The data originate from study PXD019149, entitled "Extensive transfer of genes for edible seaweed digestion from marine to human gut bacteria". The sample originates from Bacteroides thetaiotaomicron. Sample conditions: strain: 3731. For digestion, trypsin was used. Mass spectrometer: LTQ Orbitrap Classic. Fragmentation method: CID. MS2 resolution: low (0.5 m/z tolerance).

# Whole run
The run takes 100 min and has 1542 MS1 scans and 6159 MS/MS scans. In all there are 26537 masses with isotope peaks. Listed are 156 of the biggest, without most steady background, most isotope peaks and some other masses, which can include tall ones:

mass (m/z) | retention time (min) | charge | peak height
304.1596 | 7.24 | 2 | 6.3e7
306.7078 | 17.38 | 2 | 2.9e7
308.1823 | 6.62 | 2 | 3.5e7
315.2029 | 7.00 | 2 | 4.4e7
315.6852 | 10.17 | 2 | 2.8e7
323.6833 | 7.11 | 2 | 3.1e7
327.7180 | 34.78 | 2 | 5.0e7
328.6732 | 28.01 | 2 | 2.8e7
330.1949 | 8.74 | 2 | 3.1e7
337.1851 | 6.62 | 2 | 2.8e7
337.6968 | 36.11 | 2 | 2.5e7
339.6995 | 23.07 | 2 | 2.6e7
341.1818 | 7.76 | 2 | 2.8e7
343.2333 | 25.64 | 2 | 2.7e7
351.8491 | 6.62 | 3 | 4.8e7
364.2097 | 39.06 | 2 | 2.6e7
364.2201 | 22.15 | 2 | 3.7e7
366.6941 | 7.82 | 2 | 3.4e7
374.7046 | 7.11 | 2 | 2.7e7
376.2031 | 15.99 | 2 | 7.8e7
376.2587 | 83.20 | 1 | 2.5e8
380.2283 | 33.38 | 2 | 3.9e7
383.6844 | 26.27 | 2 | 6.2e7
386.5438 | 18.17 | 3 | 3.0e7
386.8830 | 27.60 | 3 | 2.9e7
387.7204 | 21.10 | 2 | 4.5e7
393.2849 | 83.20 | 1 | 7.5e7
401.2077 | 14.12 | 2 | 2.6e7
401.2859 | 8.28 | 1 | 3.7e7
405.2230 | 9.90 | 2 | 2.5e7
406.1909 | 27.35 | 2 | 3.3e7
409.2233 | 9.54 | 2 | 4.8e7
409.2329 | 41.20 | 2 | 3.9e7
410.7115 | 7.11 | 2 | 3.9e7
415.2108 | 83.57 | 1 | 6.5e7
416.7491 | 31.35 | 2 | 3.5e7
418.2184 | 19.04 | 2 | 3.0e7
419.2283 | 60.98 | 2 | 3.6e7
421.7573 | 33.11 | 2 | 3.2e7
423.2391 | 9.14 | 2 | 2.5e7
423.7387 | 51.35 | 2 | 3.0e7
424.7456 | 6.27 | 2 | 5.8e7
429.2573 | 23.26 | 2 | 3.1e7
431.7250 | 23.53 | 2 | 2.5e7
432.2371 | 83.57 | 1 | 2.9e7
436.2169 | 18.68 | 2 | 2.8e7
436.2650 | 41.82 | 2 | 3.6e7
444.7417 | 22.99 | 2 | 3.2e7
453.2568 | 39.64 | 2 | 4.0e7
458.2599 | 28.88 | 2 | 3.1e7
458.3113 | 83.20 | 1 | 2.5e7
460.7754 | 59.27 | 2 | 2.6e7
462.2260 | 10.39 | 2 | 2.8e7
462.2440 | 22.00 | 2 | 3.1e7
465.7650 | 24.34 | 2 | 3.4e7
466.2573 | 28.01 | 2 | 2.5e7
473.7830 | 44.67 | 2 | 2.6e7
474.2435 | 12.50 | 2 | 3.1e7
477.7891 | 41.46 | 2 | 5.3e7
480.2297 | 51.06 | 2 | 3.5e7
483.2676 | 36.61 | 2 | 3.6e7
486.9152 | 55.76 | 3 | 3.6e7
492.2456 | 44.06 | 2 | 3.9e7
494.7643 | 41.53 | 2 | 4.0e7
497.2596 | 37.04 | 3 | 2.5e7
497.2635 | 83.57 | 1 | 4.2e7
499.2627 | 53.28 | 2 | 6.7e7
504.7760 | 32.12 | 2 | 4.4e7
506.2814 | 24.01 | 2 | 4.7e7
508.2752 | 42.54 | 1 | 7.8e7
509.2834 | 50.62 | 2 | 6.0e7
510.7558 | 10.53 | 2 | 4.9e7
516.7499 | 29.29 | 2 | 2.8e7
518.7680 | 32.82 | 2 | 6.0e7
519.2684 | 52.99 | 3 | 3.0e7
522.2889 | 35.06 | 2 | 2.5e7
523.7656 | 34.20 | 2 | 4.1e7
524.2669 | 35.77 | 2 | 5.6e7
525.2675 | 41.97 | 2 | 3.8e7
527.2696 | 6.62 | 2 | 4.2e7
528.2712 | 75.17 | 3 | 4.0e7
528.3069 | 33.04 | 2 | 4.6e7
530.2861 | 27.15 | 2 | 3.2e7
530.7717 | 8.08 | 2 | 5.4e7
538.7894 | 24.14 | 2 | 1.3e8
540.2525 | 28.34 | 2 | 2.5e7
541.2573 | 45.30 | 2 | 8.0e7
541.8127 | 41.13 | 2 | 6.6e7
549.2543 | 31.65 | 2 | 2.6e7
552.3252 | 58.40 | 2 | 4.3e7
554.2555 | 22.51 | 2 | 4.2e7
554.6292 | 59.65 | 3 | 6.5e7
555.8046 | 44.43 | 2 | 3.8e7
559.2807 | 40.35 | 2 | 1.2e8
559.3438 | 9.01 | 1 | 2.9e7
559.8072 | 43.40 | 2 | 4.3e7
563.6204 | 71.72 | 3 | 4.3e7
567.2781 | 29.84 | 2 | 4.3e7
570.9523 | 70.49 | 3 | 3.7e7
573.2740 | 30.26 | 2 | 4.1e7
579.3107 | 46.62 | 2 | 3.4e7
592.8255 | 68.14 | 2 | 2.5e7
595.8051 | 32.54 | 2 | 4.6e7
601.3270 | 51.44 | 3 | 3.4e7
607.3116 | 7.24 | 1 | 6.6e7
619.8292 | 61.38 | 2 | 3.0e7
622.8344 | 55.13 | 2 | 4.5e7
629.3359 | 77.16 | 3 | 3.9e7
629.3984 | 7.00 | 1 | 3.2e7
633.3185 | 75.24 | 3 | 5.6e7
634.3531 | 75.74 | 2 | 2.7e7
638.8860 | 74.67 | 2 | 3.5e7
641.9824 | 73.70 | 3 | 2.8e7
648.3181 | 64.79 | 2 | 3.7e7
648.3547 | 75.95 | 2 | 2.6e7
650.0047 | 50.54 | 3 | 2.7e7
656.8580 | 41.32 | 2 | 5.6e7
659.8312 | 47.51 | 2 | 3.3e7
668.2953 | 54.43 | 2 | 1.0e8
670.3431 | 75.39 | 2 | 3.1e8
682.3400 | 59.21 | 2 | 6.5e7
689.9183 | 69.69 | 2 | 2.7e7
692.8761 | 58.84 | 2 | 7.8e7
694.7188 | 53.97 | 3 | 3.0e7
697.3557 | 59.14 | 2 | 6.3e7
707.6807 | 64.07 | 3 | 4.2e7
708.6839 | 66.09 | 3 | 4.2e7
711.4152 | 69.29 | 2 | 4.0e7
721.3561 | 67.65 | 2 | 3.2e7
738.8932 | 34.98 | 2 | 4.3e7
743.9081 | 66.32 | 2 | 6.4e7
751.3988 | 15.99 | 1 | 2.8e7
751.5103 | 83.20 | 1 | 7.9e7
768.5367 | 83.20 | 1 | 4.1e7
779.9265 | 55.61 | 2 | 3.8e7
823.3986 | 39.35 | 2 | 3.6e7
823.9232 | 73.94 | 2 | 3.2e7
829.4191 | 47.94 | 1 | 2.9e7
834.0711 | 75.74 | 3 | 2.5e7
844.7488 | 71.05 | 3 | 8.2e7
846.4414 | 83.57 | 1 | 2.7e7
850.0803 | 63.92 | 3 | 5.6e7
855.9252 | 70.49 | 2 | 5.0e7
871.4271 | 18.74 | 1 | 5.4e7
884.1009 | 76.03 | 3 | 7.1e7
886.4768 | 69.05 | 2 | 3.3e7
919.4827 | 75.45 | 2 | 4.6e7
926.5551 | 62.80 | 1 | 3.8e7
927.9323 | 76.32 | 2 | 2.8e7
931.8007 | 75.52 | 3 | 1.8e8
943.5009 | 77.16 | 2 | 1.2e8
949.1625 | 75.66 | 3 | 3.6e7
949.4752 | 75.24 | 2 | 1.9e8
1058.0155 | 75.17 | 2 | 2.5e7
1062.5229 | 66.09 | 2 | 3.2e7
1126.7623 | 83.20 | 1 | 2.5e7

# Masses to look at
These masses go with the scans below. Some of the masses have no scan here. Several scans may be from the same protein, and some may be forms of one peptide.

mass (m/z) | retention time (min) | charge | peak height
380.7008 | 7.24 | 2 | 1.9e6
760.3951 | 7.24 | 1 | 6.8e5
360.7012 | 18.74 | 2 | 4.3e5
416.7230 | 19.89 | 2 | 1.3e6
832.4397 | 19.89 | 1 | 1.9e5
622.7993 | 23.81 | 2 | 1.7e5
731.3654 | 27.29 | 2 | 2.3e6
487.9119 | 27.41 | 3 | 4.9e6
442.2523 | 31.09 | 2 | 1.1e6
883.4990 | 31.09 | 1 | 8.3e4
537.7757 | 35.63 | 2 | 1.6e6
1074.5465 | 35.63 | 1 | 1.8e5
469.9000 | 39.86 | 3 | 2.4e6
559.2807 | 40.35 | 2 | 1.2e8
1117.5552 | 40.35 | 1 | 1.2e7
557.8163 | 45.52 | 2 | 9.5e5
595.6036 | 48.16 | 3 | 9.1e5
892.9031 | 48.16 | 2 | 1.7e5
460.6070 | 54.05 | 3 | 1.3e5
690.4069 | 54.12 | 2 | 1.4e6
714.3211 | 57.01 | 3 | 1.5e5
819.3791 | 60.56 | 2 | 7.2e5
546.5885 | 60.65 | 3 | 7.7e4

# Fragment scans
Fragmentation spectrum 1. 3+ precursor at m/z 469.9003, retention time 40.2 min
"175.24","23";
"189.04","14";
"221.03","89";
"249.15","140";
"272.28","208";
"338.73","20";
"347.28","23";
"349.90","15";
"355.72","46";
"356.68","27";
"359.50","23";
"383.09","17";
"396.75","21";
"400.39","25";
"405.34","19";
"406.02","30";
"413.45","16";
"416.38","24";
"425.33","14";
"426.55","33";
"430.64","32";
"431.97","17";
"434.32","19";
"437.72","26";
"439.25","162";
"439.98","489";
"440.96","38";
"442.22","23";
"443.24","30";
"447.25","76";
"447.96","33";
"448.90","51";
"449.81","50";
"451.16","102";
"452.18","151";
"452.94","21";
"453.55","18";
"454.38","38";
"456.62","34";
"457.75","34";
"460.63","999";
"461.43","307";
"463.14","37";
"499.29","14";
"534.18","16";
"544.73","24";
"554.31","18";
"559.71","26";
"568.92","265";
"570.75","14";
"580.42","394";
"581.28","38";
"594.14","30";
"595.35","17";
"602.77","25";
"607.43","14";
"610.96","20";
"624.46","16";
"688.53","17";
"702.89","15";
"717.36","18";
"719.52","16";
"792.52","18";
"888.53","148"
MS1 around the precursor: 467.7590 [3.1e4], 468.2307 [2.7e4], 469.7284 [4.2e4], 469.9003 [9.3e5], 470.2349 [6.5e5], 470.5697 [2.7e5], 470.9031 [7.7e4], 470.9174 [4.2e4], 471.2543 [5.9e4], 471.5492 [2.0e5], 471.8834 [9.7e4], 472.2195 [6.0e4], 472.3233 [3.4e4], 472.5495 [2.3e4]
Top candidate: unassigned

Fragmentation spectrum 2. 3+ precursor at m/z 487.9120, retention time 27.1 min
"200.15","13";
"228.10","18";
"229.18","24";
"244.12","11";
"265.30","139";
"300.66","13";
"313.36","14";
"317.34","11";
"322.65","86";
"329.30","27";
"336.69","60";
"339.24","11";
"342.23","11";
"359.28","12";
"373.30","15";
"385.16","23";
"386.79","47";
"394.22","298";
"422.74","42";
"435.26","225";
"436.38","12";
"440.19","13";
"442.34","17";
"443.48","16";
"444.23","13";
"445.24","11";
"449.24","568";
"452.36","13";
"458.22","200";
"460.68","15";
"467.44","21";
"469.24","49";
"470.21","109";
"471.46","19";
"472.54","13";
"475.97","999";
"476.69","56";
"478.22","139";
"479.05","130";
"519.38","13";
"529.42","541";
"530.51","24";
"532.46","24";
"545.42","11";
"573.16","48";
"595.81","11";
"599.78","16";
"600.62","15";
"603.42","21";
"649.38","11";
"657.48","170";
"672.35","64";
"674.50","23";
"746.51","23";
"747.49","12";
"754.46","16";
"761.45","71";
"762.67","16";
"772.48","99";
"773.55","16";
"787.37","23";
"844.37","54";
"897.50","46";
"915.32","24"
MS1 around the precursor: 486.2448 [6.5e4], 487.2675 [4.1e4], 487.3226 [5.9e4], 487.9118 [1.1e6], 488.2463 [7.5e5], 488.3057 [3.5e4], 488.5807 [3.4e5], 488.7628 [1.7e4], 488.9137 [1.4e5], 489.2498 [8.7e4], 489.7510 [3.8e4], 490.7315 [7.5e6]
Top candidate: EAKDM[Oxidation]VDGAPSVVK
Posterior probability: 0.99
Marked peaks: 529.42 (y(5)), 394.22 (b(7)-H2O++), 458.22 (b(9)-H2O++), 657.48 (y(7)), 265.30 (y(5)++), 772.48 (y(8)), 672.35 (b(6)-H2O), 844.37 (b(8)-H2O), 386.79 (y(8)++), 422.74 (b(8)-H2O++), 229.18 (y(2)-NH3), 530.51 (y(5) isotope), 787.37 (b(7)-H2O), 467.44 (b(9)++), 773.55 (y(8) isotope)

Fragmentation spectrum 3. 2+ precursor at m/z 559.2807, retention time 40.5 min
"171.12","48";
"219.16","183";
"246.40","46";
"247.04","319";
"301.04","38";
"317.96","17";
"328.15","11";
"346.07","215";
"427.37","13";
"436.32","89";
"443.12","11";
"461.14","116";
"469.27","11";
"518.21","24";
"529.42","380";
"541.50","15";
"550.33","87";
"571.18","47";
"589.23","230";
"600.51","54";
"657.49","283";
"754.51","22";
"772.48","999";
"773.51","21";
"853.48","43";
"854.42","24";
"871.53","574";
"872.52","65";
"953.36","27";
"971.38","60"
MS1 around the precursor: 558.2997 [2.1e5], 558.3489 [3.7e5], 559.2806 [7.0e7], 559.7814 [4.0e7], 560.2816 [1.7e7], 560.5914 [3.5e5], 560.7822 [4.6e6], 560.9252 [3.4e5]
Compared with scan 2, the neutral mass is about 344.17 Da lighter. Shared peaks include scan 2's y(5), y(7) and y(8).
Top candidate: DMVDGAPSVVK
Posterior probability: 0.99
Marked peaks: 772.48 (y(8)), 871.53 (y(9)), 529.42 (y(5)), 247.04 (b(2)), 657.49 (y(7)), 589.23 (b(6)), 346.07 (b(3)), 219.16 (a(2)), 461.14 (b(4)), 436.32 (y(9)++), 550.33 (parent-H2O++), 971.38 (b(10)), 600.51 (y(6)), 571.18 (b(6)-H2O), 246.40 (y(2)), 853.48 (y(9)-H2O), 301.04 (y(6)++), 953.36 (b(10)-H2O), 518.21 (b(5)), 754.51 (y(8)-H2O), 443.12 (b(4)-H2O)

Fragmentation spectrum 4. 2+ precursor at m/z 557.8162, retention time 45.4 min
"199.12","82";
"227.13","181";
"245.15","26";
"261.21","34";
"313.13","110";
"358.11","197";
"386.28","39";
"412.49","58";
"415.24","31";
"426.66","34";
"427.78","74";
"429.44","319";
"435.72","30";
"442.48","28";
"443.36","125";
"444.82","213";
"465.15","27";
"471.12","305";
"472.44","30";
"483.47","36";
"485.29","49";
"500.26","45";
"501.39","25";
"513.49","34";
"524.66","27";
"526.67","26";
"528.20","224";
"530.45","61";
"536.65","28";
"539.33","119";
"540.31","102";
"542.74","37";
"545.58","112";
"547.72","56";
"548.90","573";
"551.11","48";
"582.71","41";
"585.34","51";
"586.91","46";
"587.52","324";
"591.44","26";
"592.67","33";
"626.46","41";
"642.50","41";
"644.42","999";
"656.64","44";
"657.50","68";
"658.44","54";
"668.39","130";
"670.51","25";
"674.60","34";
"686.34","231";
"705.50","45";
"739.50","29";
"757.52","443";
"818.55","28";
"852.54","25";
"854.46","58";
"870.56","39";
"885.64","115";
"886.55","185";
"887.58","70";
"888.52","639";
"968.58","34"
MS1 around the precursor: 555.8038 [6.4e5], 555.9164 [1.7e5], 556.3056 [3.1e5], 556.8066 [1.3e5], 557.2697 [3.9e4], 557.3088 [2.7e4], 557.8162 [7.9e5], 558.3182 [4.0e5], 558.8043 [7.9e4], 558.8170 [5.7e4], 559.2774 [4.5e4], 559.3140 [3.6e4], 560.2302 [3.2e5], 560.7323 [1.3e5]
Top candidate: ILMLGGTPANK
Posterior probability: 0.99
Marked peaks: 644.42 (y(7)), 888.52 (y(9)), 548.90 (parent-H2O++), 757.52 (y(8)), 587.52 (y(6)), 429.44 (y(4)), 471.12 (b(4)), 686.34 (b(7)), 528.20 (b(5)), 444.82 (y(9)++), 358.11 (b(3)), 227.13 (b(2)), 668.39 (b(7)-H2O), 443.36 (a(4)), 199.12 (a(2)), 530.45 (y(5)), 854.46 (b(9)), 585.34 (b(6)), 626.46 (y(7)-H2O), 870.56 (y(9)-H2O), 968.58 (b(10)), 261.21 (y(2)), 739.50 (y(8)-H2O)

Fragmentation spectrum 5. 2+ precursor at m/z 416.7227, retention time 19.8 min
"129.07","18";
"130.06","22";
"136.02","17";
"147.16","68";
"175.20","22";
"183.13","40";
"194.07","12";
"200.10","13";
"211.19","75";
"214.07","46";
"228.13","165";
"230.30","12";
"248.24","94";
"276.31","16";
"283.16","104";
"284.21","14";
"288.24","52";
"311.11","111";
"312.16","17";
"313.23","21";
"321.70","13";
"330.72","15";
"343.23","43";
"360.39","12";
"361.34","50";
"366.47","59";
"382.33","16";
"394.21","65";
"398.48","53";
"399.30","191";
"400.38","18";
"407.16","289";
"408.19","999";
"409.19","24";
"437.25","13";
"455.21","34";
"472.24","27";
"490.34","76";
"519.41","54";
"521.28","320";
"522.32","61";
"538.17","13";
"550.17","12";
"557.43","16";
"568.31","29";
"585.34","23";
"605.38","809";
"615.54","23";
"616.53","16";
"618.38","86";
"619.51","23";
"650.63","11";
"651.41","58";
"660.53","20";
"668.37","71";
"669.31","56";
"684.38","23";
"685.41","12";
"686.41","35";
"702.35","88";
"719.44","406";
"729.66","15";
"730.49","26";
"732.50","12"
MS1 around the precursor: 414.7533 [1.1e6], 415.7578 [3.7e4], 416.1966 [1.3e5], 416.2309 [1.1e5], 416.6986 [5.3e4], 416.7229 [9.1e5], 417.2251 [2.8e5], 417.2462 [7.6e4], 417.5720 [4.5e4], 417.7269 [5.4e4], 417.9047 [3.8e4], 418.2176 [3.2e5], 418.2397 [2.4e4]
Top candidate: LNDELTK
Posterior probability: 0.99
Marked peaks: 408.19 (parent-H2O++), 605.38 (y(5)), 719.44 (y(6)), 228.13 (b(2)), 248.24 (y(2)), 702.35 (y(6)-NH3), 490.34 (y(4)), 211.19 (b(2)-NH3), 668.37 (b(6)-H2O), 147.16 (y(1)), 361.34 (y(3)), 343.23 (b(3)), 686.41 (b(6)), 455.21 (b(4)-NH3), 568.31 (b(5)-NH3), 472.24 (b(4)), 585.34 (b(5)), 130.06 (y(1)-NH3)

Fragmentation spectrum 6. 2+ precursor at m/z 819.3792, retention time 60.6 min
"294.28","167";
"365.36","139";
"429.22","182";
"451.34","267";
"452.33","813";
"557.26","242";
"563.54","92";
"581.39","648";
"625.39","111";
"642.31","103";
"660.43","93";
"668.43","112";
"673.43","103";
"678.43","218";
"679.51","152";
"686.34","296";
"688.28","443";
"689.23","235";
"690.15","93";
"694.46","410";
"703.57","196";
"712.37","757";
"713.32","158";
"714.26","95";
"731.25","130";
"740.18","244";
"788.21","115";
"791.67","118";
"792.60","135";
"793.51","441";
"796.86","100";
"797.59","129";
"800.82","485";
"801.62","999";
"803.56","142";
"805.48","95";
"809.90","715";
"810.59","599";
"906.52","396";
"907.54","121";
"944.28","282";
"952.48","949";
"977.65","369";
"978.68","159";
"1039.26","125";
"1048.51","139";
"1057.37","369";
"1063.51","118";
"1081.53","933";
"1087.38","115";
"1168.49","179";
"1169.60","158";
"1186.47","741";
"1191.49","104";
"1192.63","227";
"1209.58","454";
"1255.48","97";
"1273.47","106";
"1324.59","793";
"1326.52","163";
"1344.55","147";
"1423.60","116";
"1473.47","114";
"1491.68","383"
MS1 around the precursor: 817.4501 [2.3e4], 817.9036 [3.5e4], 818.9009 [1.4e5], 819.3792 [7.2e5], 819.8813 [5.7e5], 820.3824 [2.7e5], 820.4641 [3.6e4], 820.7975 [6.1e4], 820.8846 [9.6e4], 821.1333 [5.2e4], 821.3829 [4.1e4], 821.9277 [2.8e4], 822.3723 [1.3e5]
Top candidate: VDVDQEEELESAFK
Posterior probability: 0.99
Marked peaks: 952.48 (y(8)), 1081.53 (y(9)), 452.33 (y(4)), 1324.59 (y(11)), 712.37 (y(12)++), 1186.47 (b(10)), 809.90 (parent-H2O++), 581.39 (y(5)), 1209.58 (y(10)), 694.46 (y(6)), 1491.68 (b(13)), 1057.37 (b(9)), 686.34 (b(6)), 944.28 (b(8)), 557.26 (b(5)), 429.22 (b(4)), 1168.49 (b(10)-H2O), 294.28 (y(2)), 1326.52 (b(12)-H2O), 1169.60 (b(10)-H2O isotope), 1344.55 (b(12)), 365.36 (y(3)), 1063.51 (y(9)-H2O), 1423.60 (y(12)), 668.43 (b(6)-H2O), 1273.47 (b(11)), 1255.48 (b(11)-H2O), 805.48 (y(7)-H2O)

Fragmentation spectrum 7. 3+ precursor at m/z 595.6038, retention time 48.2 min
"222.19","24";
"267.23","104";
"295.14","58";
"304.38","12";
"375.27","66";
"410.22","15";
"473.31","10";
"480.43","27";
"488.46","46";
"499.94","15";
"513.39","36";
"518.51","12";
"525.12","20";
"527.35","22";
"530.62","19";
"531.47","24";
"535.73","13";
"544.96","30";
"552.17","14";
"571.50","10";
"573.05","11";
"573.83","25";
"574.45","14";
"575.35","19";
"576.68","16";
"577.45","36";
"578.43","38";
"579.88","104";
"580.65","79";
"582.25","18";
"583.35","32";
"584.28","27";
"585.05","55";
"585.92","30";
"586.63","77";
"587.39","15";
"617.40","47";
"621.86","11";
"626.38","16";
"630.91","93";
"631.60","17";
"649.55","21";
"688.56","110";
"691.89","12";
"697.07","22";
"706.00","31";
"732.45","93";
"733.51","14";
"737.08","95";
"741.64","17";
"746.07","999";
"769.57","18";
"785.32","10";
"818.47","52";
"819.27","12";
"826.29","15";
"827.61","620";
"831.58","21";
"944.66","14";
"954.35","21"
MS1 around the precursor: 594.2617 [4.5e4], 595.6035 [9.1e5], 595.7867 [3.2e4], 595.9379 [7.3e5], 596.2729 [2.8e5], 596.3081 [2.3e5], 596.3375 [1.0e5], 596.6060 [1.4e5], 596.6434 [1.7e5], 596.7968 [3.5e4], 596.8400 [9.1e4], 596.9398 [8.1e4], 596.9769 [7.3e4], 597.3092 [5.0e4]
Top candidate: MYDDTAEKVDEIAER
Posterior probability: 0.99
Marked peaks: 746.07 (y(13)++), 827.61 (y(14)++), 688.56 (y(12)++), 267.23 (a(2)), 737.08 (y(13)-H2O++), 732.45 (y(6)), 630.91 (y(11)++), 375.27 (y(3)), 295.14 (b(2)), 585.05 (b(10)++), 818.47 (y(14)-H2O++), 617.40 (y(5)), 488.46 (y(4)), 706.00 (b(12)++), 544.96 (y(9)++), 480.43 (y(8)++), 527.35 (b(9)++), 831.58 (y(7)), 954.35 (b(8)), 649.55 (b(11)++), 525.12 (b(4)), 733.51 (y(6) isotope)

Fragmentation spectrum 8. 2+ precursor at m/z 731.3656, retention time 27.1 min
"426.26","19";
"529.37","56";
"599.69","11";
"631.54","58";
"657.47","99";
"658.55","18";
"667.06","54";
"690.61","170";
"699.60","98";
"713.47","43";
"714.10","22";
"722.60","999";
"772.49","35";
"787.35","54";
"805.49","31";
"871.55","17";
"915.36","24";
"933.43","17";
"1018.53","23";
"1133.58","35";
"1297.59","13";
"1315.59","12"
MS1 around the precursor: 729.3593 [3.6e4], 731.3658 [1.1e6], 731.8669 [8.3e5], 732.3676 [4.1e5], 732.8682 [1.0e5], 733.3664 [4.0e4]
Same neutral mass as scan 2, at another charge and at about the same time. The peaks in common include scan 2's y(5), y(7) and y(8).
Top candidate: EAKDM[Oxidation]VDGAPSVVK
Posterior probability: 0.99
Marked peaks: 722.60 (parent-H2O++), 690.61 (b(6)), 657.47 (y(7)), 631.54 (y(12)++), 529.37 (y(5)), 667.06 (y(13)++), 787.35 (b(7)-H2O), 1133.58 (y(11)), 772.49 (y(8)), 805.49 (b(7)), 915.36 (b(9)-H2O), 1018.53 (y(10)), 426.26 (b(4)-H2O), 658.55 (y(7) isotope), 871.55 (y(9)), 933.43 (b(9)), 1297.59 (b(13)-H2O)

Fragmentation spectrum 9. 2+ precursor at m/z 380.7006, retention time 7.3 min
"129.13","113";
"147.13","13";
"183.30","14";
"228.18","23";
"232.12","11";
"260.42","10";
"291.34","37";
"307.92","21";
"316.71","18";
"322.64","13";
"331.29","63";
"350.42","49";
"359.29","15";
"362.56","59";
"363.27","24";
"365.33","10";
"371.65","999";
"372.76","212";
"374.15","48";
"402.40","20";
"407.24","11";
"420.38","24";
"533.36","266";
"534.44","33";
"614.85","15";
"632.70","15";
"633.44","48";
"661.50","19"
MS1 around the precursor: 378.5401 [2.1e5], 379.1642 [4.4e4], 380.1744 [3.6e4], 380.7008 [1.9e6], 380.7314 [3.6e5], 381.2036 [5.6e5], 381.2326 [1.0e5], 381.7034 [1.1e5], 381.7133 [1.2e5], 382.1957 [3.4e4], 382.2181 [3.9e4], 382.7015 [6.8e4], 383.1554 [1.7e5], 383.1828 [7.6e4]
Top candidate: AGTEAVGR
Posterior probability: 0.95
Marked peaks: 371.65 (parent-H2O++), 129.13 (b(2)), 331.29 (y(3)), 307.92 (y(6)-H2O++), 402.40 (y(4))

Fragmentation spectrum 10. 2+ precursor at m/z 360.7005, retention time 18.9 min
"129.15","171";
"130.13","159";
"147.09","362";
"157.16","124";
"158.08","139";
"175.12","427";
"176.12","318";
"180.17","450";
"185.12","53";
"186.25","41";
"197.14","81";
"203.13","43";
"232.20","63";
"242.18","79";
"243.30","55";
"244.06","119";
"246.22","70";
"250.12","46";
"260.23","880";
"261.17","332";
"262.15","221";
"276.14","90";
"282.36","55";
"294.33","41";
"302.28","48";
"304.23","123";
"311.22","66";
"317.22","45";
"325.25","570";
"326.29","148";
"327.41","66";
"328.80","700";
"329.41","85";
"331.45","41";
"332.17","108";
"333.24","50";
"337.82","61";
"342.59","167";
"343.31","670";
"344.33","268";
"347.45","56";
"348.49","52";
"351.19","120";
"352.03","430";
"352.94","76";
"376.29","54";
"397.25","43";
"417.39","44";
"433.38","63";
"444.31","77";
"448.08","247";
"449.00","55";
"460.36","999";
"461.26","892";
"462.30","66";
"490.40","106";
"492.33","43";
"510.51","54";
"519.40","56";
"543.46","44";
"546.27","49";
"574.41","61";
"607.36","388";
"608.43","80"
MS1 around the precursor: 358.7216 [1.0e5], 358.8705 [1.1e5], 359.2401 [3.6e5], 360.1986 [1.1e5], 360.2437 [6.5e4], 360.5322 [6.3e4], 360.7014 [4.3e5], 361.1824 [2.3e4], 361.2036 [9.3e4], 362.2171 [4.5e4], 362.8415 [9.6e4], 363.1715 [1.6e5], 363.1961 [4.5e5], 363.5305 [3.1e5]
Top candidate: no reliable match

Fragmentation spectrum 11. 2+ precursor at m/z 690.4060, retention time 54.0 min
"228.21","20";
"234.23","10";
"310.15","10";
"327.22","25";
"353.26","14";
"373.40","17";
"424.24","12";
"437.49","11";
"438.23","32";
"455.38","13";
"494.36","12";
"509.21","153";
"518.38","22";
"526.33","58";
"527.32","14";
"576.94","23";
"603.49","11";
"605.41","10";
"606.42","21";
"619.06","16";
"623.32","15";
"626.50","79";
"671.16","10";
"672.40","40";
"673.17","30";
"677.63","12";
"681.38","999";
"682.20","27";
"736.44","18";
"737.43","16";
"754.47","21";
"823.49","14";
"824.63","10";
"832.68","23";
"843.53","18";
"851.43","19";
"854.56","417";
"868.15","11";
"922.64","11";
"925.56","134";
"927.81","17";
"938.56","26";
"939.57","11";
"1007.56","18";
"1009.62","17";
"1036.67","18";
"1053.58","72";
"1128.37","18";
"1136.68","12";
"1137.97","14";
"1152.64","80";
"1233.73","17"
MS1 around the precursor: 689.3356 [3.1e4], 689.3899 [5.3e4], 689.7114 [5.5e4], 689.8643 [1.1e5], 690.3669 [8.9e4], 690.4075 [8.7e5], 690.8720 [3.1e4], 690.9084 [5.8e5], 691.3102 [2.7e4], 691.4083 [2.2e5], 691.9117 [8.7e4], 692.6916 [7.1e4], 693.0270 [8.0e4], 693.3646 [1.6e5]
Top candidate: QVVQAPMPGVILK
Posterior probability: 0.99
Marked peaks: 681.38 (parent-H2O++), 854.56 (y(8)), 509.21 (b(5)-NH3), 925.56 (y(9)), 1152.64 (y(11)), 1053.58 (y(10)), 526.33 (b(5)), 438.23 (b(4)-NH3), 327.22 (b(3)), 576.94 (y(11)++), 754.47 (b(7)), 606.42 (b(6)-NH3), 228.21 (b(2)), 1007.56 (b(10)), 527.32 (b(5) isotope)

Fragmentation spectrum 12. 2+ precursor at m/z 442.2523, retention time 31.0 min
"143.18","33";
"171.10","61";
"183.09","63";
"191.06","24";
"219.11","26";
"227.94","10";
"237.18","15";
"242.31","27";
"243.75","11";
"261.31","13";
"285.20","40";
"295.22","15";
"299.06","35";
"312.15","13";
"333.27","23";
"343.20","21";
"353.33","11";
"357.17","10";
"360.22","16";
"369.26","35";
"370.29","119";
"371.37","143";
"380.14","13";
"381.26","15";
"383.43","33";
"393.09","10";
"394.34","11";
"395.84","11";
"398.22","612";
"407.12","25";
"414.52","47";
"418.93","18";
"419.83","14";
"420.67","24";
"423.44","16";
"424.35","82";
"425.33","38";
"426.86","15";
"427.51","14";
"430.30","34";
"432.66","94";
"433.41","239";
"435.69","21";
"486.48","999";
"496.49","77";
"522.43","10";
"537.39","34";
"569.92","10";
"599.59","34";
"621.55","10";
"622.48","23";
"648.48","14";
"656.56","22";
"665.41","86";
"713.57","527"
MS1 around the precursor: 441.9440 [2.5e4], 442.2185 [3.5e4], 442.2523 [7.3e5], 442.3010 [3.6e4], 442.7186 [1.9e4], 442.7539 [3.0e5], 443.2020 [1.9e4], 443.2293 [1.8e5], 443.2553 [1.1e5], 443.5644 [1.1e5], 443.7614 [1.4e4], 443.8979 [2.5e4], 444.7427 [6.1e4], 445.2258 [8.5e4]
Top candidate: AVGGIPVDR
Posterior probability: 0.99
Marked peaks: 486.48 (y(4)), 398.22 (b(5)), 713.57 (y(7)), 433.41 (parent-H2O++), 371.37 (y(3)-H2O), 370.29 (a(5)), 171.10 (b(2)), 285.20 (b(4)), 599.59 (y(5)), 143.18 (a(2)), 656.56 (y(6))

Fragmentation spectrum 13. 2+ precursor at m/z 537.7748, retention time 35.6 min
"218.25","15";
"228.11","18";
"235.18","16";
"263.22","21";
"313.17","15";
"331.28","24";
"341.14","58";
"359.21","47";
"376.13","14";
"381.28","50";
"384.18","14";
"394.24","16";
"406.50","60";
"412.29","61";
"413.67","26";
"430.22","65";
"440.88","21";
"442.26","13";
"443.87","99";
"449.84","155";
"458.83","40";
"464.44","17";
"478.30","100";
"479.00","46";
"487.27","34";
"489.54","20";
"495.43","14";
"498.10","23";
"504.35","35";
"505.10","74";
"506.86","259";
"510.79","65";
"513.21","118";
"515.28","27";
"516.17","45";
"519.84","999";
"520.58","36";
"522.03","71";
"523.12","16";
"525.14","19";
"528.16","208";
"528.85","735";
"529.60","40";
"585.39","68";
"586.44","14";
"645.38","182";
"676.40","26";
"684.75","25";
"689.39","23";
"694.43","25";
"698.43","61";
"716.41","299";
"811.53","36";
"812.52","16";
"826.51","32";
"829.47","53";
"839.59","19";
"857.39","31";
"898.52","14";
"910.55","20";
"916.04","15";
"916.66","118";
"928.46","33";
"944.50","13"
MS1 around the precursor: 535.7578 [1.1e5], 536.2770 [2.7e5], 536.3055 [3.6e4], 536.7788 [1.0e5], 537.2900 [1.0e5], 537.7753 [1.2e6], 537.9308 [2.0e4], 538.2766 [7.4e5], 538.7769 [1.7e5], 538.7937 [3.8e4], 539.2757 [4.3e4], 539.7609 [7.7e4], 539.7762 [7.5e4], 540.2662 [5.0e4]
Top candidate: GTSLATYYAK
Posterior probability: 0.99
Marked peaks: 528.85 (parent-H2O++), 716.41 (y(6)), 645.38 (y(5)), 449.84 (y(8)-H2O++), 513.21 (b(6)-H2O), 916.66 (y(8)), 430.22 (b(5)), 698.43 (y(6)-H2O), 412.29 (b(5)-H2O), 341.14 (b(4)-H2O), 381.28 (y(3)), 359.21 (b(4)), 458.83 (y(8)++), 811.53 (y(7)-H2O), 928.46 (b(9)), 857.39 (b(8)), 676.40 (b(7)-H2O), 694.43 (b(7)), 331.28 (a(4)), 910.55 (b(9)-H2O)

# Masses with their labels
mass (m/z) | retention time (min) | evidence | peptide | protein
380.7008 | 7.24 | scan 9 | AGTEAVGR | Biotin carboxyl carrier protein (A0A174VX62)
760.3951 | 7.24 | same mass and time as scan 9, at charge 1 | AGTEAVGR | Biotin carboxyl carrier protein (A0A174VX62)
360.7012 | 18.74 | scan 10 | unknown | -
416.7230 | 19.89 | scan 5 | LNDELTK | DUF4286 family protein (A0A0P0EY12)
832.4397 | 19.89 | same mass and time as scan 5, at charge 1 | LNDELTK | DUF4286 family protein (A0A0P0EY12)
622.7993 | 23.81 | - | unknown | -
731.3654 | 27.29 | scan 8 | EAKDM[Oxidation]VDGAPSVVK | rplL
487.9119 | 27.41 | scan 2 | EAKDM[Oxidation]VDGAPSVVK | rplL
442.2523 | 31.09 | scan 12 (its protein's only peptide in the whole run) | AVGGIPVDR | Acyltransferase (A0A139JVV0) (rests on one peptide)
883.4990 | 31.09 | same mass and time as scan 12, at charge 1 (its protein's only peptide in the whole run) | AVGGIPVDR | Acyltransferase (A0A139JVV0) (rests on one peptide)
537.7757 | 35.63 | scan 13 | GTSLATYYAK | Biotin carboxyl carrier protein (A0A174VX62)
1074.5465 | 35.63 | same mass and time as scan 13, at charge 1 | GTSLATYYAK | Biotin carboxyl carrier protein (A0A174VX62)
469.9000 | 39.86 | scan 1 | unknown | -
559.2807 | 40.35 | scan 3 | DMVDGAPSVVK | rplL
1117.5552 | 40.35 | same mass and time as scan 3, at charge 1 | DMVDGAPSVVK | rplL
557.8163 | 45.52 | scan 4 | ILMLGGTPANK | DNA starvation/stationary phase protection protein (A0A412GMZ4)
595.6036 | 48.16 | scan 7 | MYDDTAEKVDEIAER | DNA starvation/stationary phase protection protein (A0A412GMZ4)
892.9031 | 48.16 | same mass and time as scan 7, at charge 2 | MYDDTAEKVDEIAER | DNA starvation/stationary phase protection protein (A0A412GMZ4)
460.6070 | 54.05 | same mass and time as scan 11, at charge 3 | QVVQAPMPGVILK | Biotin carboxyl carrier protein (A0A174VX62)
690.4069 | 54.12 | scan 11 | QVVQAPMPGVILK | Biotin carboxyl carrier protein (A0A174VX62)
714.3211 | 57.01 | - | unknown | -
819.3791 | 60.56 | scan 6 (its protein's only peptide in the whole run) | VDVDQEEELESAFK | Thiol reductase thioredoxin (A0A679H7Q5) (rests on one peptide)
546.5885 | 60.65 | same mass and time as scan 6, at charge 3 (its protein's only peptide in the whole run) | VDVDQEEELESAFK | Thiol reductase thioredoxin (A0A679H7Q5) (rests on one peptide)

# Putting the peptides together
- Scans 2, 3 and 8: 2 peptides of Large ribosomal subunit protein bL12 (rplL, Q8A468). These scans cover residues 86-99 of its 124 residues.
- Scans 4 and 7: 2 peptides of DNA starvation/stationary phase protection protein (KQP68_21980, A0A412GMZ4). These scans cover residues 57-82 of its 158 residues.
- Scans 9, 11 and 13: 3 peptides of Biotin carboxyl carrier protein (gcdC_1, A0A174VX62). These scans cover residues 2-11 and 98-118 of its 174 residues.